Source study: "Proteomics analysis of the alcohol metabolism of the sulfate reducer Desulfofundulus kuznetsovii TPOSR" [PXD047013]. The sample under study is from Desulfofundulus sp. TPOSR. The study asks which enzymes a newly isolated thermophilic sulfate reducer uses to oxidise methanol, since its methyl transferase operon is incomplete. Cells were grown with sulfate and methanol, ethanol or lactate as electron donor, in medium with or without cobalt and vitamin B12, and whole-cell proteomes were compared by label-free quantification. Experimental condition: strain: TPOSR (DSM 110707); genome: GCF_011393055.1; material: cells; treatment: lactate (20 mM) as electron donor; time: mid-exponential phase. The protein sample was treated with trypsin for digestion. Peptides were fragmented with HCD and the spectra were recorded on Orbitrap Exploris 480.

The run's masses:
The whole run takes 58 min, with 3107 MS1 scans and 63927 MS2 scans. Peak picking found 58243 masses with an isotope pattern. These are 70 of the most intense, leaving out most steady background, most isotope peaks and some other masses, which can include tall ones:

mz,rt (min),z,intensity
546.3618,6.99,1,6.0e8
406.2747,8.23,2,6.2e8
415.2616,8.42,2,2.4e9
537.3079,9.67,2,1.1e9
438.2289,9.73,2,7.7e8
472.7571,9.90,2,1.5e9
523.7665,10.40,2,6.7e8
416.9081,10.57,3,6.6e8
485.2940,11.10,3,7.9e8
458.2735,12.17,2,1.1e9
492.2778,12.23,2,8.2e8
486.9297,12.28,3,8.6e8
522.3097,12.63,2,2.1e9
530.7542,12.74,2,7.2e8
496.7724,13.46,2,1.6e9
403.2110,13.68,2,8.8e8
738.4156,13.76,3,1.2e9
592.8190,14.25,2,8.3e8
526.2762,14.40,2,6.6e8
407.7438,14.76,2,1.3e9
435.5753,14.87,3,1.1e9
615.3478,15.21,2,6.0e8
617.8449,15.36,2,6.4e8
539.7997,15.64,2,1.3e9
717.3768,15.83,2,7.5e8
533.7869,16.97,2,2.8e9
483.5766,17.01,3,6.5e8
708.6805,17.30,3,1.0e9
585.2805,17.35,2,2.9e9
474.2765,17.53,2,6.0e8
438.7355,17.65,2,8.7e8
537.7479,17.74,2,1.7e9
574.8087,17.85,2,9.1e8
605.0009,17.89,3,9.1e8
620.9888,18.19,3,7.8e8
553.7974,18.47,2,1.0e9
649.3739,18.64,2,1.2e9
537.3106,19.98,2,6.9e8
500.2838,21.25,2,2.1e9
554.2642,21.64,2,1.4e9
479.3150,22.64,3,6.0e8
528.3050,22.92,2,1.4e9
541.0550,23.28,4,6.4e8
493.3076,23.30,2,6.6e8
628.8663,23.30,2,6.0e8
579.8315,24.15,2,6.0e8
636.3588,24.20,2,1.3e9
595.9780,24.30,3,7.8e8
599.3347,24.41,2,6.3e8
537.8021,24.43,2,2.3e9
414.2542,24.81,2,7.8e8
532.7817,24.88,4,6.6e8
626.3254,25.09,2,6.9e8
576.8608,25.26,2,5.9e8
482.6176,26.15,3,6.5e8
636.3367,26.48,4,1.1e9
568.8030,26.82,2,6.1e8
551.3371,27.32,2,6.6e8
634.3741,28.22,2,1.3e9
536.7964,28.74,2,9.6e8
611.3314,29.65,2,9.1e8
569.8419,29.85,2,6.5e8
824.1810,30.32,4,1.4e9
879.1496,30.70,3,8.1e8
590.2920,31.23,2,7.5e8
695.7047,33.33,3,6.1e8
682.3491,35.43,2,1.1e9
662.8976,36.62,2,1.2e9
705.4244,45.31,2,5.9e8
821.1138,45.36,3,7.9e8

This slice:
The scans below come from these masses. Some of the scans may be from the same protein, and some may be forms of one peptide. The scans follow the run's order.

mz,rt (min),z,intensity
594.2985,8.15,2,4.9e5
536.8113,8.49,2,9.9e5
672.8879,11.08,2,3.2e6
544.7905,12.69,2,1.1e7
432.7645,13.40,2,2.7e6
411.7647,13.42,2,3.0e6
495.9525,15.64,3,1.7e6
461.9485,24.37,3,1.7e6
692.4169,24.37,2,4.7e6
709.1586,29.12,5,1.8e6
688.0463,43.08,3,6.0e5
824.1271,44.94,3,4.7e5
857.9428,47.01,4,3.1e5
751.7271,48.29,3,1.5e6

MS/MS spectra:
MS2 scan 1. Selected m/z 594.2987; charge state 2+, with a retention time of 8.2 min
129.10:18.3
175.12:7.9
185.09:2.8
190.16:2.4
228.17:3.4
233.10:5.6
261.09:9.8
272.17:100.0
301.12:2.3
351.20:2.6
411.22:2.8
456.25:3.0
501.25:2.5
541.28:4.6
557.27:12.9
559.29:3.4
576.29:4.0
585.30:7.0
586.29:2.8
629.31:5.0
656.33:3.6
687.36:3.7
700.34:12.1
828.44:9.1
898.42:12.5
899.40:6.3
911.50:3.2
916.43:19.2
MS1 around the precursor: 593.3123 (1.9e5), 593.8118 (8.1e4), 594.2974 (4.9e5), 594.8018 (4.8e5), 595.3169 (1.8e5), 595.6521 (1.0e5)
Marked peaks: y1 at 175.12, y2 at 272.17, y5 at 501.25, y6 at 629.31, y7 at 700.34, y8 at 828.44, b2 at 261.09, b5 at 559.29, b6 at 687.36, b9 at 916.43, b5-H2O at 541.28, b9-H2O at 898.42, b9-NH3 at 899.40, a2 at 233.10, precursor-H2O++ at 585.30, internal VK at 228.17
Ranked matches: {"EMVKAQGGDPR": "99%"}

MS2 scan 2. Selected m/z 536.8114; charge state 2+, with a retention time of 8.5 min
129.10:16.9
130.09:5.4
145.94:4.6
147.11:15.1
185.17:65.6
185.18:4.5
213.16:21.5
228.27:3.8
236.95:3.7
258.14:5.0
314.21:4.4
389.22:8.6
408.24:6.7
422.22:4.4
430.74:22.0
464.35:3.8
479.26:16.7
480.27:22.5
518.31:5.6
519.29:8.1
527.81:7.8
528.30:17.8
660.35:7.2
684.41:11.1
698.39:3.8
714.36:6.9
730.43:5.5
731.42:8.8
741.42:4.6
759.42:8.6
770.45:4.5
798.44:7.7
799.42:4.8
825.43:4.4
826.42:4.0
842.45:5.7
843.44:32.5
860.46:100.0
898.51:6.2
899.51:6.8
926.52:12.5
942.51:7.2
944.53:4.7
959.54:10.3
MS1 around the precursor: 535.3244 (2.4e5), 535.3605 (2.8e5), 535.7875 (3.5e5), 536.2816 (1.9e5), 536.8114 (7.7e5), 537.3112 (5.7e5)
Marked peaks: y1 at 147.11, y3 at 389.22, y5 at 660.35, y6 at 759.42, y7 at 860.46, y7++ at 430.74, y8 at 959.54, y8++ at 480.27, b2 at 213.16, b3 at 314.21, b6 at 684.41, b8 at 926.52, y1-H2O at 129.10, y1-NH3 at 130.09, y2-NH3 at 258.14, y7-H2O at 842.45, y7-NH3 at 843.44, y7-NH3++ at 422.22, y8-NH3 at 942.51, a2 at 185.17, precursor-H2O++ at 527.81, precursor-NH3++ at 528.30
Ranked matches: {"LVTVRDNQK": "99%"}

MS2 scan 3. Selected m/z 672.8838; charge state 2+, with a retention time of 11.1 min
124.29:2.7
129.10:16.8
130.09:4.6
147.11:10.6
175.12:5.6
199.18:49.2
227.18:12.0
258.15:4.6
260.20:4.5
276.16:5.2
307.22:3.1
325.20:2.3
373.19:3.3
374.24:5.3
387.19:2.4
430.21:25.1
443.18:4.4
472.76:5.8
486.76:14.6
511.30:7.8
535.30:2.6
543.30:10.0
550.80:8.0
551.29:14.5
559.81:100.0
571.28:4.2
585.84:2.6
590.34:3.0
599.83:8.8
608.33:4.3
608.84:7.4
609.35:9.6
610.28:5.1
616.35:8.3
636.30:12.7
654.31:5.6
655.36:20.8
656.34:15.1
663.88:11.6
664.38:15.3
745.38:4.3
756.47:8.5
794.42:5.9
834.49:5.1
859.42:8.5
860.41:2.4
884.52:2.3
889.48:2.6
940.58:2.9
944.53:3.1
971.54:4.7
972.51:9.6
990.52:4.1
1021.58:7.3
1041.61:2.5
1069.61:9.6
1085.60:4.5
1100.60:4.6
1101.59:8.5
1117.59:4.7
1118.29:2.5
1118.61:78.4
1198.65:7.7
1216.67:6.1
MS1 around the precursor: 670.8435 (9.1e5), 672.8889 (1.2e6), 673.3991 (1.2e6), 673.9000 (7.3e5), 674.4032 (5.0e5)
Marked peaks: y1 at 147.11, y2 at 276.16, y8 at 889.48, y10 at 1117.59, y11 at 1216.67, y11++ at 608.84, b9 at 940.58, b10 at 1069.61, b10++ at 535.30, b11 at 1198.65, b11++ at 599.83, y1-H2O at 129.10, y1-NH3 at 130.09, y2-H2O at 258.15, y3-H2O at 387.19, a10 at 1041.61, precursor-H2O++ at 663.88, precursor-H2O++ iso1 at 664.38
Ranked matches: {"KVIDRISGAEEK": "90%"}

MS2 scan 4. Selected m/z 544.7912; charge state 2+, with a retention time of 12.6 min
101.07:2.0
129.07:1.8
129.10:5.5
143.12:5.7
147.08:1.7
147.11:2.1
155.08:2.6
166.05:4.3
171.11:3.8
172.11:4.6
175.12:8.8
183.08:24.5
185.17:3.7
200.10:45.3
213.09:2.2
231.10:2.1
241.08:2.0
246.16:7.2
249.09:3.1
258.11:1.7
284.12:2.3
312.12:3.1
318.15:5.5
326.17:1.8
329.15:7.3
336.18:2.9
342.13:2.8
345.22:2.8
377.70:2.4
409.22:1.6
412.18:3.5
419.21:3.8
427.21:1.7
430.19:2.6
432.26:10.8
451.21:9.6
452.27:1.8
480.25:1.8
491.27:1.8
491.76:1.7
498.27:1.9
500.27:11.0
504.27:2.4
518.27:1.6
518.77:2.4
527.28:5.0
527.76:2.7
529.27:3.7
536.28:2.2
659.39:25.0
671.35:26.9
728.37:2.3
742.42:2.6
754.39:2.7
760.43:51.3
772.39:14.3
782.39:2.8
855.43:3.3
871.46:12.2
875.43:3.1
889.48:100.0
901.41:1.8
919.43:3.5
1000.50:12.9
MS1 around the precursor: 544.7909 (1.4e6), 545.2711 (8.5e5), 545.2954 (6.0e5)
Marked peaks: y1 at 175.12, y2 at 246.16, y3 at 345.22, y4 at 432.26, y6 at 659.39, y7 at 760.43, y8 at 889.48, b2 at 200.10, b3 at 329.15, b4 at 430.19, y5-NH3 at 529.27, y7-H2O at 742.42, y8-H2O at 871.46, y9-NH3 at 1000.50, y9-H2O++ at 500.27, b2-NH3 at 183.08, b3-NH3 at 312.12, b4-H2O at 412.18, a2 at 172.11, precursor-NH3++ at 536.28, internal ET-H2O at 213.09, internal ET at 231.10, internal QE at 258.11, immonium Q at 101.07
Ranked matches: {"AQETINSVAR": "99%"}
Probable co-eluting peptide: GLM[+15.9949]TPEQAAR/2 at m/z 545.27, with b2 at 171.11, b3 at 318.15, y6 at 671.35, y7 at 772.39, y8 at 919.43

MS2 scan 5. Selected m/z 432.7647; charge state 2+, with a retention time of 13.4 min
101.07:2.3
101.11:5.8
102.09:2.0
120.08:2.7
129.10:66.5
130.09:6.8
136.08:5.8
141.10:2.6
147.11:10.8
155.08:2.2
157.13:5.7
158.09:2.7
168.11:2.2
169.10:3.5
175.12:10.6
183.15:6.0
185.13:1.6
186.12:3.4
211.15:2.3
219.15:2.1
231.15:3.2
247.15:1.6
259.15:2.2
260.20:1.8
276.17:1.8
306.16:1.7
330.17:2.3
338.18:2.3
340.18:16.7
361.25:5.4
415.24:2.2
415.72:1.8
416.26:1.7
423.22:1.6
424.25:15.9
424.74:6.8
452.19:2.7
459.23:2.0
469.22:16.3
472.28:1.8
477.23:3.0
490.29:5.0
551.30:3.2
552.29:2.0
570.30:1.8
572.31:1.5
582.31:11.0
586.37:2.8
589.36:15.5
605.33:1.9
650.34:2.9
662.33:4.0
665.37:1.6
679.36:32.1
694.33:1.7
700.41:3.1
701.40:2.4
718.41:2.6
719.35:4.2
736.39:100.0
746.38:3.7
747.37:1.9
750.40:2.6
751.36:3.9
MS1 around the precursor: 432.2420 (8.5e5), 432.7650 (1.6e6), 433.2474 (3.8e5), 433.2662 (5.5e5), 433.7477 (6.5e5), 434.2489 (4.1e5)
Marked peaks: y1 at 147.11, y2 at 260.20, y3 at 361.25, y4 at 490.29, y5 at 589.36, b2 at 276.17, b5 at 605.33, b6 at 718.41, y1-H2O at 129.10, y1-NH3 at 130.09, y4-H2O at 472.28, b2-NH3 at 259.15, b6-H2O at 700.41, b6-NH3 at 701.40, a1 at 101.11, precursor-NH3++ at 424.25, immonium F at 120.08
Ranked matches: {"KFVETLK": "80%"}

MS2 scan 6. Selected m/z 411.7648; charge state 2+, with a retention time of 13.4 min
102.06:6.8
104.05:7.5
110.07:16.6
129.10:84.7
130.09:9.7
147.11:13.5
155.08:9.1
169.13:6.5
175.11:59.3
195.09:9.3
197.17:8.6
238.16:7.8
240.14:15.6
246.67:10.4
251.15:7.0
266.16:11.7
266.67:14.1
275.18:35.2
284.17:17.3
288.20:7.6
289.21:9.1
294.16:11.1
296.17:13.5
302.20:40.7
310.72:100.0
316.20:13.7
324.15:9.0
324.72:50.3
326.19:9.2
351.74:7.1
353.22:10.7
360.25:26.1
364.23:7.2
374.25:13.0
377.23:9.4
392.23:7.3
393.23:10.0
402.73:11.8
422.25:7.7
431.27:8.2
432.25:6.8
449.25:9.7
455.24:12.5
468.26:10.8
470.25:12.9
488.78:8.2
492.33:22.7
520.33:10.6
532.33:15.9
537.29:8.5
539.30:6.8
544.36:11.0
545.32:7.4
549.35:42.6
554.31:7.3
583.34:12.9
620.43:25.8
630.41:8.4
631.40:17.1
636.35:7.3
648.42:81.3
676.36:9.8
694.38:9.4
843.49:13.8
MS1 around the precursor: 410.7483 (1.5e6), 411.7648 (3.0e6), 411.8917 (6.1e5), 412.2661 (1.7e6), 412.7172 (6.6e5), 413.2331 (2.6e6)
Marked peaks: y2 at 175.11, y5 at 468.26, b4 at 492.33, b4++ at 246.67, b5 at 549.35, b5++ at 275.18, b6 at 648.42, b6++ at 324.72, b7++ at 374.25, b4-NH3++ at 238.16, b5-NH3 at 532.33, b5-NH3++ at 266.67, b6-H2O at 630.41, b6-NH3 at 631.40, b6-NH3++ at 316.20, a6 at 620.43, internal HGV at 294.16, internal LIH at 364.23, internal HGVV at 393.23, immonium H at 110.07
Ranked matches: {"KLIHGVVG": "95%"}

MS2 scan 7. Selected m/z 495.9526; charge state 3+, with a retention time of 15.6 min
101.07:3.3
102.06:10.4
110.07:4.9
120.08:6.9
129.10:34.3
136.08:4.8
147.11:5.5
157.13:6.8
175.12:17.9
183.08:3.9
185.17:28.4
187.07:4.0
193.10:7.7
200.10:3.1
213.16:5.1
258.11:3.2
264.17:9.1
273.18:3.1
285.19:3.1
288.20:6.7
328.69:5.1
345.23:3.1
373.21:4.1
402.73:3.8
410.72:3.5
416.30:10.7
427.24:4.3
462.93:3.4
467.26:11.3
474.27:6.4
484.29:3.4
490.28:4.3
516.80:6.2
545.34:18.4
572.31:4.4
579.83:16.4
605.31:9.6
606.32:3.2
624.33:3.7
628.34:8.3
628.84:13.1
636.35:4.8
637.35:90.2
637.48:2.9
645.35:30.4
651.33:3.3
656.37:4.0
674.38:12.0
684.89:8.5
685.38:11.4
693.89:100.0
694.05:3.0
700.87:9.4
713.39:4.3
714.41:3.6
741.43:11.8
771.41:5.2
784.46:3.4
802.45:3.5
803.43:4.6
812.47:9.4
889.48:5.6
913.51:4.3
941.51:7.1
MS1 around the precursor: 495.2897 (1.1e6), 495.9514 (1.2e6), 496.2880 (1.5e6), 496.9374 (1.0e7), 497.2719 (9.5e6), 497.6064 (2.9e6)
Marked peaks: y1 at 175.12, y2 at 288.20, y3 at 416.30, y4 at 545.34, y4++ at 273.18, y5 at 674.38, y6++ at 373.21, y7 at 802.45, y8 at 889.48, y10++ at 579.83, y11++ at 637.35, y12++ at 693.89, y12+++ at 462.93, b2 at 213.16, b4 at 484.29, b7 at 741.43, b8 at 812.47, b9 at 941.51, b12++ at 656.37, y4-H2O++ at 264.17, y5-H2O++ at 328.69, y11-H2O++ at 628.34, y12-H2O++ at 684.89, y12-NH3++ at 685.38, b4-NH3 at 467.26, a2 at 185.17, a9 at 913.51, precursor-NH3+++ at 490.28, internal GAE at 258.11, immonium E at 102.06
Ranked matches: {"VIDRISGAEEKLR": "99%"}

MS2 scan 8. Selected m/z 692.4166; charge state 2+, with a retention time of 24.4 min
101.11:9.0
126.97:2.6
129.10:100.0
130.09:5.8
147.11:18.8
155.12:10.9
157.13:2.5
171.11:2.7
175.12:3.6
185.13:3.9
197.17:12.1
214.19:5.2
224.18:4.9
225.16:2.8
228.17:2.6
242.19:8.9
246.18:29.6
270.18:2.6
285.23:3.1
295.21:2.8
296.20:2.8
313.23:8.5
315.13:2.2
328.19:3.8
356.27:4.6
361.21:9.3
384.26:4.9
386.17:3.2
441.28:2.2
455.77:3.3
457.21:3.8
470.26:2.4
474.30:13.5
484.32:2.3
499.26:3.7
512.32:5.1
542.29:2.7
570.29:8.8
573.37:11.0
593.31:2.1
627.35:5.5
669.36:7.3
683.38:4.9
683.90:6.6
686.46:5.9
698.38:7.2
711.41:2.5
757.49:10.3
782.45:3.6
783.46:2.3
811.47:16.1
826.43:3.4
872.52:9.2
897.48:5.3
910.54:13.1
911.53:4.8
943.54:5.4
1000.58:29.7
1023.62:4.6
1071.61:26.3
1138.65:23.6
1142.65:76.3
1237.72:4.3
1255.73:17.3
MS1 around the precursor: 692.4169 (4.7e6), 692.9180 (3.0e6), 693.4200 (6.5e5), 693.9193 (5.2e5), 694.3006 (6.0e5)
Marked peaks: y1 at 147.11, y2 at 246.18, y3 at 361.21, y4 at 474.30, y5 at 573.37, y7 at 757.49, y8 at 872.52, y9 at 943.54, y10 at 1000.58, y11 at 1071.61, y12 at 1142.65, y13 at 1255.73, b2 at 242.19, b3 at 313.23, b4 at 384.26, b6 at 512.32, b7 at 627.35, b8 at 698.38, b9 at 811.47, b10 at 910.54, b10++ at 455.77, b11 at 1023.62, b12 at 1138.65, b13 at 1237.72, y1-H2O at 129.10, y1-NH3 at 130.09, y2-H2O at 228.17, b2-H2O at 224.18, b2-NH3 at 225.16, b3-H2O at 295.21, b3-NH3 at 296.20, a1 at 101.11, a2 at 214.19, a3 at 285.23, a4 at 356.27, precursor-NH3++ at 683.90, internal IA-CO at 157.13, internal IA at 185.13, internal AGAD at 315.13, internal VLD at 328.19, internal IVLD at 441.28
Ranked matches: {"KIAAGADAIVLDVK": "99%"}

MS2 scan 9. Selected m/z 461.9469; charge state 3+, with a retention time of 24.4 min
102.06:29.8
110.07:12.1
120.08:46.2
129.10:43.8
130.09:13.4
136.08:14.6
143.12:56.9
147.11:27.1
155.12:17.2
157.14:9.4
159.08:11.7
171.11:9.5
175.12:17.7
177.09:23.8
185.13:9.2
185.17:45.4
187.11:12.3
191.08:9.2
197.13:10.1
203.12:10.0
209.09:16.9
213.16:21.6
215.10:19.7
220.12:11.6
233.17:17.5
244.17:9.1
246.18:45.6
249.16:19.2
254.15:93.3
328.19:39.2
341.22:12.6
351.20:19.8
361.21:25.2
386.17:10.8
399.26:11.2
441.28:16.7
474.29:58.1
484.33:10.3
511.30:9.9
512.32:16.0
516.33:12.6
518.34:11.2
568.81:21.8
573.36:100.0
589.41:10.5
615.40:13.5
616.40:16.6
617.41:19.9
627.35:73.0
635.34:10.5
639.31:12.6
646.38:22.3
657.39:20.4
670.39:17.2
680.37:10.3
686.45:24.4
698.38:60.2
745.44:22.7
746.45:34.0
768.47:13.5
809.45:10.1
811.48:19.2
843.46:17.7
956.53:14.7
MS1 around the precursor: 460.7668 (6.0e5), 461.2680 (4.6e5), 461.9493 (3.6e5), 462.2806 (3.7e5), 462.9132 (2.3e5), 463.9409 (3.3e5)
Same neutral mass as scan 8, in a different charge state and at about the same time. The peaks in common include that scan's b7, b8, b9, y1, y2, y3, y4 and y5.
Marked peaks: y1 at 147.11, y2 at 246.18, y3 at 361.21, y4 at 474.29, y5 at 573.36, y6 at 686.45, b5 at 441.28, b6 at 512.32, b7 at 627.35, b8 at 698.38, b9 at 811.48, y1-H2O at 129.10, y1-NH3 at 130.09, b8-H2O at 680.37, a6 at 484.33, a8 at 670.39, internal VLD at 328.19
Ranked matches: {"KIAAGADAIVLDVK": "99%"}

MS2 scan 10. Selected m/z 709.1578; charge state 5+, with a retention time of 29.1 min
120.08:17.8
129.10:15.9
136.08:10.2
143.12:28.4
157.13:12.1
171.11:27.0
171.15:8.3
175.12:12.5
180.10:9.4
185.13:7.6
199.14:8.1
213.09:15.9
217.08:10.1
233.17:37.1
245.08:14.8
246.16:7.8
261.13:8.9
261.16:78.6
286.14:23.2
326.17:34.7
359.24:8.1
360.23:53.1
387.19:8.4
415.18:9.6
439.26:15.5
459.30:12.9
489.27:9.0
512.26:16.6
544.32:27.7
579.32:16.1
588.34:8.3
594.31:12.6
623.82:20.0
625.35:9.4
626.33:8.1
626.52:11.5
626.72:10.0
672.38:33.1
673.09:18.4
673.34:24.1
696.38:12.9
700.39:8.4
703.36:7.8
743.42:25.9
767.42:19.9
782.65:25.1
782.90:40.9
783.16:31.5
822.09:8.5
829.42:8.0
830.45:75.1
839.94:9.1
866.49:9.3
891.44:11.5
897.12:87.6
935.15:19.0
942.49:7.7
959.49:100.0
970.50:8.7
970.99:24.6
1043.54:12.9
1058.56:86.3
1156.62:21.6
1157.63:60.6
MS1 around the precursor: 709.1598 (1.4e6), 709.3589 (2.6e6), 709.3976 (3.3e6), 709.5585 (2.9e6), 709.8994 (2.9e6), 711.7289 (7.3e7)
Marked peaks: y1 at 175.12, y4 at 512.26, y5 at 625.35, y6 at 696.38, y7 at 767.42, y8 at 866.49, y24+++ at 897.12, b2 at 171.11, b3 at 286.14, b4 at 415.18, a2 at 143.12, a4 at 387.19, immonium Y at 136.08
Ranked matches: {"VAN[+0.9840]EPDLLPEASYKEQVKAQEDGYVAAIHAER": "90%"}

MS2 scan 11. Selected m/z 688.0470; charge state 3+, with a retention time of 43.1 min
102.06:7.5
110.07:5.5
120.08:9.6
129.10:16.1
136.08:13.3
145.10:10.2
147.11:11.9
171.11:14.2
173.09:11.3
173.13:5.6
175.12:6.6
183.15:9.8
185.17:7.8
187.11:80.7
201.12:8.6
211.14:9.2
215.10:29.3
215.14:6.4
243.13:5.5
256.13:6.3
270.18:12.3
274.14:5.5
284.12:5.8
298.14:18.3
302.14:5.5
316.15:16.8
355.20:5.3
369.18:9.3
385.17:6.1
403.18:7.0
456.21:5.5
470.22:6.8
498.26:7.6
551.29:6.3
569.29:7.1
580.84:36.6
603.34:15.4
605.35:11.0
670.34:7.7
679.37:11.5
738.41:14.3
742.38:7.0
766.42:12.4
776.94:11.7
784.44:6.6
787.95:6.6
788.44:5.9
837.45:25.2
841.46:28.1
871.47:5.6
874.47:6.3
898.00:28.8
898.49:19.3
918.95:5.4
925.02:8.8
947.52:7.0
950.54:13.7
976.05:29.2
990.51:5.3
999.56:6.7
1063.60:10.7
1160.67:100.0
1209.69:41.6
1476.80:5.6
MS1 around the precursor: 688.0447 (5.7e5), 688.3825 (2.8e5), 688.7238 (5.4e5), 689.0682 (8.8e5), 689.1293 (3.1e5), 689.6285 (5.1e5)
Marked peaks: y1 at 147.11, y7 at 766.42, y8 at 837.45, y9 at 950.54, y11 at 1160.67, y11++ at 580.84, y14++ at 738.41, y15++ at 787.95, b2 at 215.10, b3 at 316.15, y1-H2O at 129.10, b3-H2O at 298.14, b4-H2O at 369.18, b5-H2O at 470.22, b6-H2O at 569.29, a2 at 187.11, internal TA-CO at 145.10, internal TA at 173.09, internal VT-CO at 173.13, internal IP-CO at 183.15, internal VT at 201.12, internal IP at 211.14, internal TAT-H2O at 256.13, internal TAT at 274.14, internal VDS-H2O at 284.12, internal VDS at 302.14, internal TVDS at 403.18
Ranked matches: {"DVTATVDSIPLIASSVMSKK": "99%"}

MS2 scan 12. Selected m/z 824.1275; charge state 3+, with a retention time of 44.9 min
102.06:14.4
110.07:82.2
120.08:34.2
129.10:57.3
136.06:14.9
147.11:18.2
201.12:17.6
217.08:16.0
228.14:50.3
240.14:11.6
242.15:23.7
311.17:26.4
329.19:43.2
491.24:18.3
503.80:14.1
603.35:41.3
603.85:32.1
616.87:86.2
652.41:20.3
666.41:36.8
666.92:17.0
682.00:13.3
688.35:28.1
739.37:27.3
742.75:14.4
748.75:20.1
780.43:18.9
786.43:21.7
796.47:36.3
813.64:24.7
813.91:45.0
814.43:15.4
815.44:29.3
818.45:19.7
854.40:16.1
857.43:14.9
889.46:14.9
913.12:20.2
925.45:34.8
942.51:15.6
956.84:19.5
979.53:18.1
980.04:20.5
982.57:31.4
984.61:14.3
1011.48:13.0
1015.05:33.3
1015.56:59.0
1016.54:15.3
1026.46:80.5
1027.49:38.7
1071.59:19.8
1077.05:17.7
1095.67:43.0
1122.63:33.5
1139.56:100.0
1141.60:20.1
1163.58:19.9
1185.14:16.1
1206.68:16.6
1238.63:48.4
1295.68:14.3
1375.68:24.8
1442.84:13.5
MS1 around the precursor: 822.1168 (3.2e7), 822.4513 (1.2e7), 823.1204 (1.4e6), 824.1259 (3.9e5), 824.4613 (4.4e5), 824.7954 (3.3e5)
Marked peaks: y1 at 147.11, y5 at 491.24, y7 at 739.37, y8 at 854.40, y10 at 1026.46, y11 at 1139.56, y12 at 1238.63, y13 at 1375.68, y13++ at 688.35, y18++ at 979.53, y19++ at 1015.05, y20++ at 1071.59, y22+++ at 786.43, b2 at 228.14, b3 at 329.19, b10 at 1095.67, b11++ at 616.87, b12++ at 666.41, y1-H2O at 129.10, b3-H2O at 311.17, precursor-NH3+++ at 818.45, internal DT at 217.08, immonium E at 102.06, immonium H at 110.07, immonium F at 120.08, y19++ iso1 at 1015.56
Ranked matches: {"LNTLAE[+14.0157]K[+14.0157]LAIHVLTADTFGTGEK": "85%"}

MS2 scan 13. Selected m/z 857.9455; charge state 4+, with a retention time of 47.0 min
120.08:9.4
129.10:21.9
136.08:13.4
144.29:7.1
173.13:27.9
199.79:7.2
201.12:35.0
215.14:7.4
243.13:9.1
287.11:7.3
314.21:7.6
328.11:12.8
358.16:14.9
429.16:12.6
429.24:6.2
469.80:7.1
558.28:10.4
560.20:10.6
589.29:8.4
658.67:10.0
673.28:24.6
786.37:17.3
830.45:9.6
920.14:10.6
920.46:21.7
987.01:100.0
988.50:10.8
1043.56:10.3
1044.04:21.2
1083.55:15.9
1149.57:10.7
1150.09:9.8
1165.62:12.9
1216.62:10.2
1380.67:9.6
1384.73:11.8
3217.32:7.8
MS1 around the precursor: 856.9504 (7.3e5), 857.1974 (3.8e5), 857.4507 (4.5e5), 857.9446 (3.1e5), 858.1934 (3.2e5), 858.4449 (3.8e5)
Marked peaks: y8 at 830.45, y11 at 1216.62, y13 at 1384.73, y18++ at 987.01, y19++ at 1043.56, y21++ at 1165.62, y25+++ at 920.14, b2 at 201.12, b3 at 314.21, b5 at 558.28, y1-H2O at 129.10, a2 at 173.13, internal LE-CO at 215.14, internal LE at 243.13, internal PDD at 328.11, internal LED at 358.16, internal PDDT at 429.16, internal PDDTM at 560.20, internal PPHAW at 589.29, internal PDDTML at 673.28
Ranked matches: {"SLLEDLPDDTMLLPPHAWPAEEKDIAAALEK": "90%"}

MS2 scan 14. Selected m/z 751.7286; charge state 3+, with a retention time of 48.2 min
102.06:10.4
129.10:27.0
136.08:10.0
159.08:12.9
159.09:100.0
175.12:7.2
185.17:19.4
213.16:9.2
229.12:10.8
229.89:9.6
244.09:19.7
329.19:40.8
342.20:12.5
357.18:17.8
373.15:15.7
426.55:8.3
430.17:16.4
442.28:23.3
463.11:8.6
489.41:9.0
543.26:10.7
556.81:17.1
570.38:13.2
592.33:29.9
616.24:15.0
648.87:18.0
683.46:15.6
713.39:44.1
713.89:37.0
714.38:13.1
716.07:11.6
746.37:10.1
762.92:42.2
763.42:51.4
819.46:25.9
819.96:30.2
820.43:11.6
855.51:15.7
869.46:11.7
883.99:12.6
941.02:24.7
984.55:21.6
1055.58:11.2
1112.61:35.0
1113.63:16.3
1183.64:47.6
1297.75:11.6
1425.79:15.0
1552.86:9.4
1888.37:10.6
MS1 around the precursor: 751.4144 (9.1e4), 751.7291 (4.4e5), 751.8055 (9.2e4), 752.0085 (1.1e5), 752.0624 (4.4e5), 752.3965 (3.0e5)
Marked peaks: y1 at 175.12, y3 at 329.19, y4 at 442.28, y5 at 570.38, y6 at 683.46, y8 at 855.51, y9 at 984.55, y10 at 1055.58, y11 at 1112.61, y11++ at 556.81, y12 at 1183.64, y12++ at 592.33, y13++ at 648.87, y14 at 1425.79, y14++ at 713.39, y15++ at 762.92, y16++ at 819.46, y17++ at 883.99, y18++ at 941.02, b3 at 373.15, b5 at 616.24, a2 at 159.08, internal LV-CO at 185.17, internal LV at 213.16, internal VE at 229.12, internal NE at 244.09, internal ELV at 342.20, internal NEL at 357.18, internal WNE at 430.17, internal WNEL at 543.26, immonium E at 102.06, immonium W at 159.09, y15++ iso1 at 763.42, y16++ iso1 at 819.96
Ranked matches: {"DAWNELVEIAGAEGDIKLPGR": "99%"}

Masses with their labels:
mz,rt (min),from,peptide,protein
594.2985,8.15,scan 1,EMVKAQGGDPR,Pyrimidine-nucleoside phosphorylase (A0A1M6I886)
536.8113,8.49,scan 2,LVTVRDNQK,Nuclease SbcCD subunit C (A0A6N7IQG0)
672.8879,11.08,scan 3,KVIDRISGAEEK,Nuclease SbcCD subunit C (A0A6N7IQG0)
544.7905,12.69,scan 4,AQETINSVAR,Nuclease SbcCD subunit C (A0A6N7IQG0)
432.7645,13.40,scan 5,KFVETLK (uncertain),"Nuclease SbcCD subunit C (A0A6N7IQG0), if the peptide is right"
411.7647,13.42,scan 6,KLIHGVVG,Pyrimidine-nucleoside phosphorylase (A0A1M6I886)
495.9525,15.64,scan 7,VIDRISGAEEKLR,Nuclease SbcCD subunit C (A0A6N7IQG0)
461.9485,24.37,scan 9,KIAAGADAIVLDVK,Pyrimidine-nucleoside phosphorylase (A0A1M6I886)
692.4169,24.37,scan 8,KIAAGADAIVLDVK,Pyrimidine-nucleoside phosphorylase (A0A1M6I886)
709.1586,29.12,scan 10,VAN[+0.9840]EPDLLPEASYKEQVKAQEDGYVAAIHAER,Pyrimidine-nucleoside phosphorylase (A0A1M6I886)
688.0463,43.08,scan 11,DVTATVDSIPLIASSVMSKK,Pyrimidine-nucleoside phosphorylase (A0A1M6I886)
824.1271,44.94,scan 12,LNTLAE[+14.0157]K[+14.0157]LAIHVLTADTFGTGEK,"ATPase, P-type (Transporting), HAD superfamily, subfamily IC (A0A1M6DFN2)"
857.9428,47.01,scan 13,SLLEDLPDDTMLLPPHAWPAEEKDIAAALEK,Nuclease SbcCD subunit C (A0A6N7IQG0)
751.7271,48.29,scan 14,DAWNELVEIAGAEGDIKLPGR,Nuclease SbcCD subunit C (A0A6N7IQG0)

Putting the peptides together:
- Scans 1, 6, 8, 9, 10 and 11: 5 peptides of Pyrimidine-nucleoside phosphorylase (SAMN02745219_02242, A0A1M6I886, Desulfofundulus thermosubterraneus). These scans cover residues 169-201, 311-353 and 427-434 of its 444 residues.
- Scans 2, 3, 4, 7, 13 and 14: 6 peptides of Nuclease SbcCD subunit C (GFC01_08195, A0A6N7IQG0, Desulfofundulus thermobenzoicus). These scans cover residues 111-119, 226-246, 308-352 and 544-553 of its 765 residues. Scan 5 may belong here too.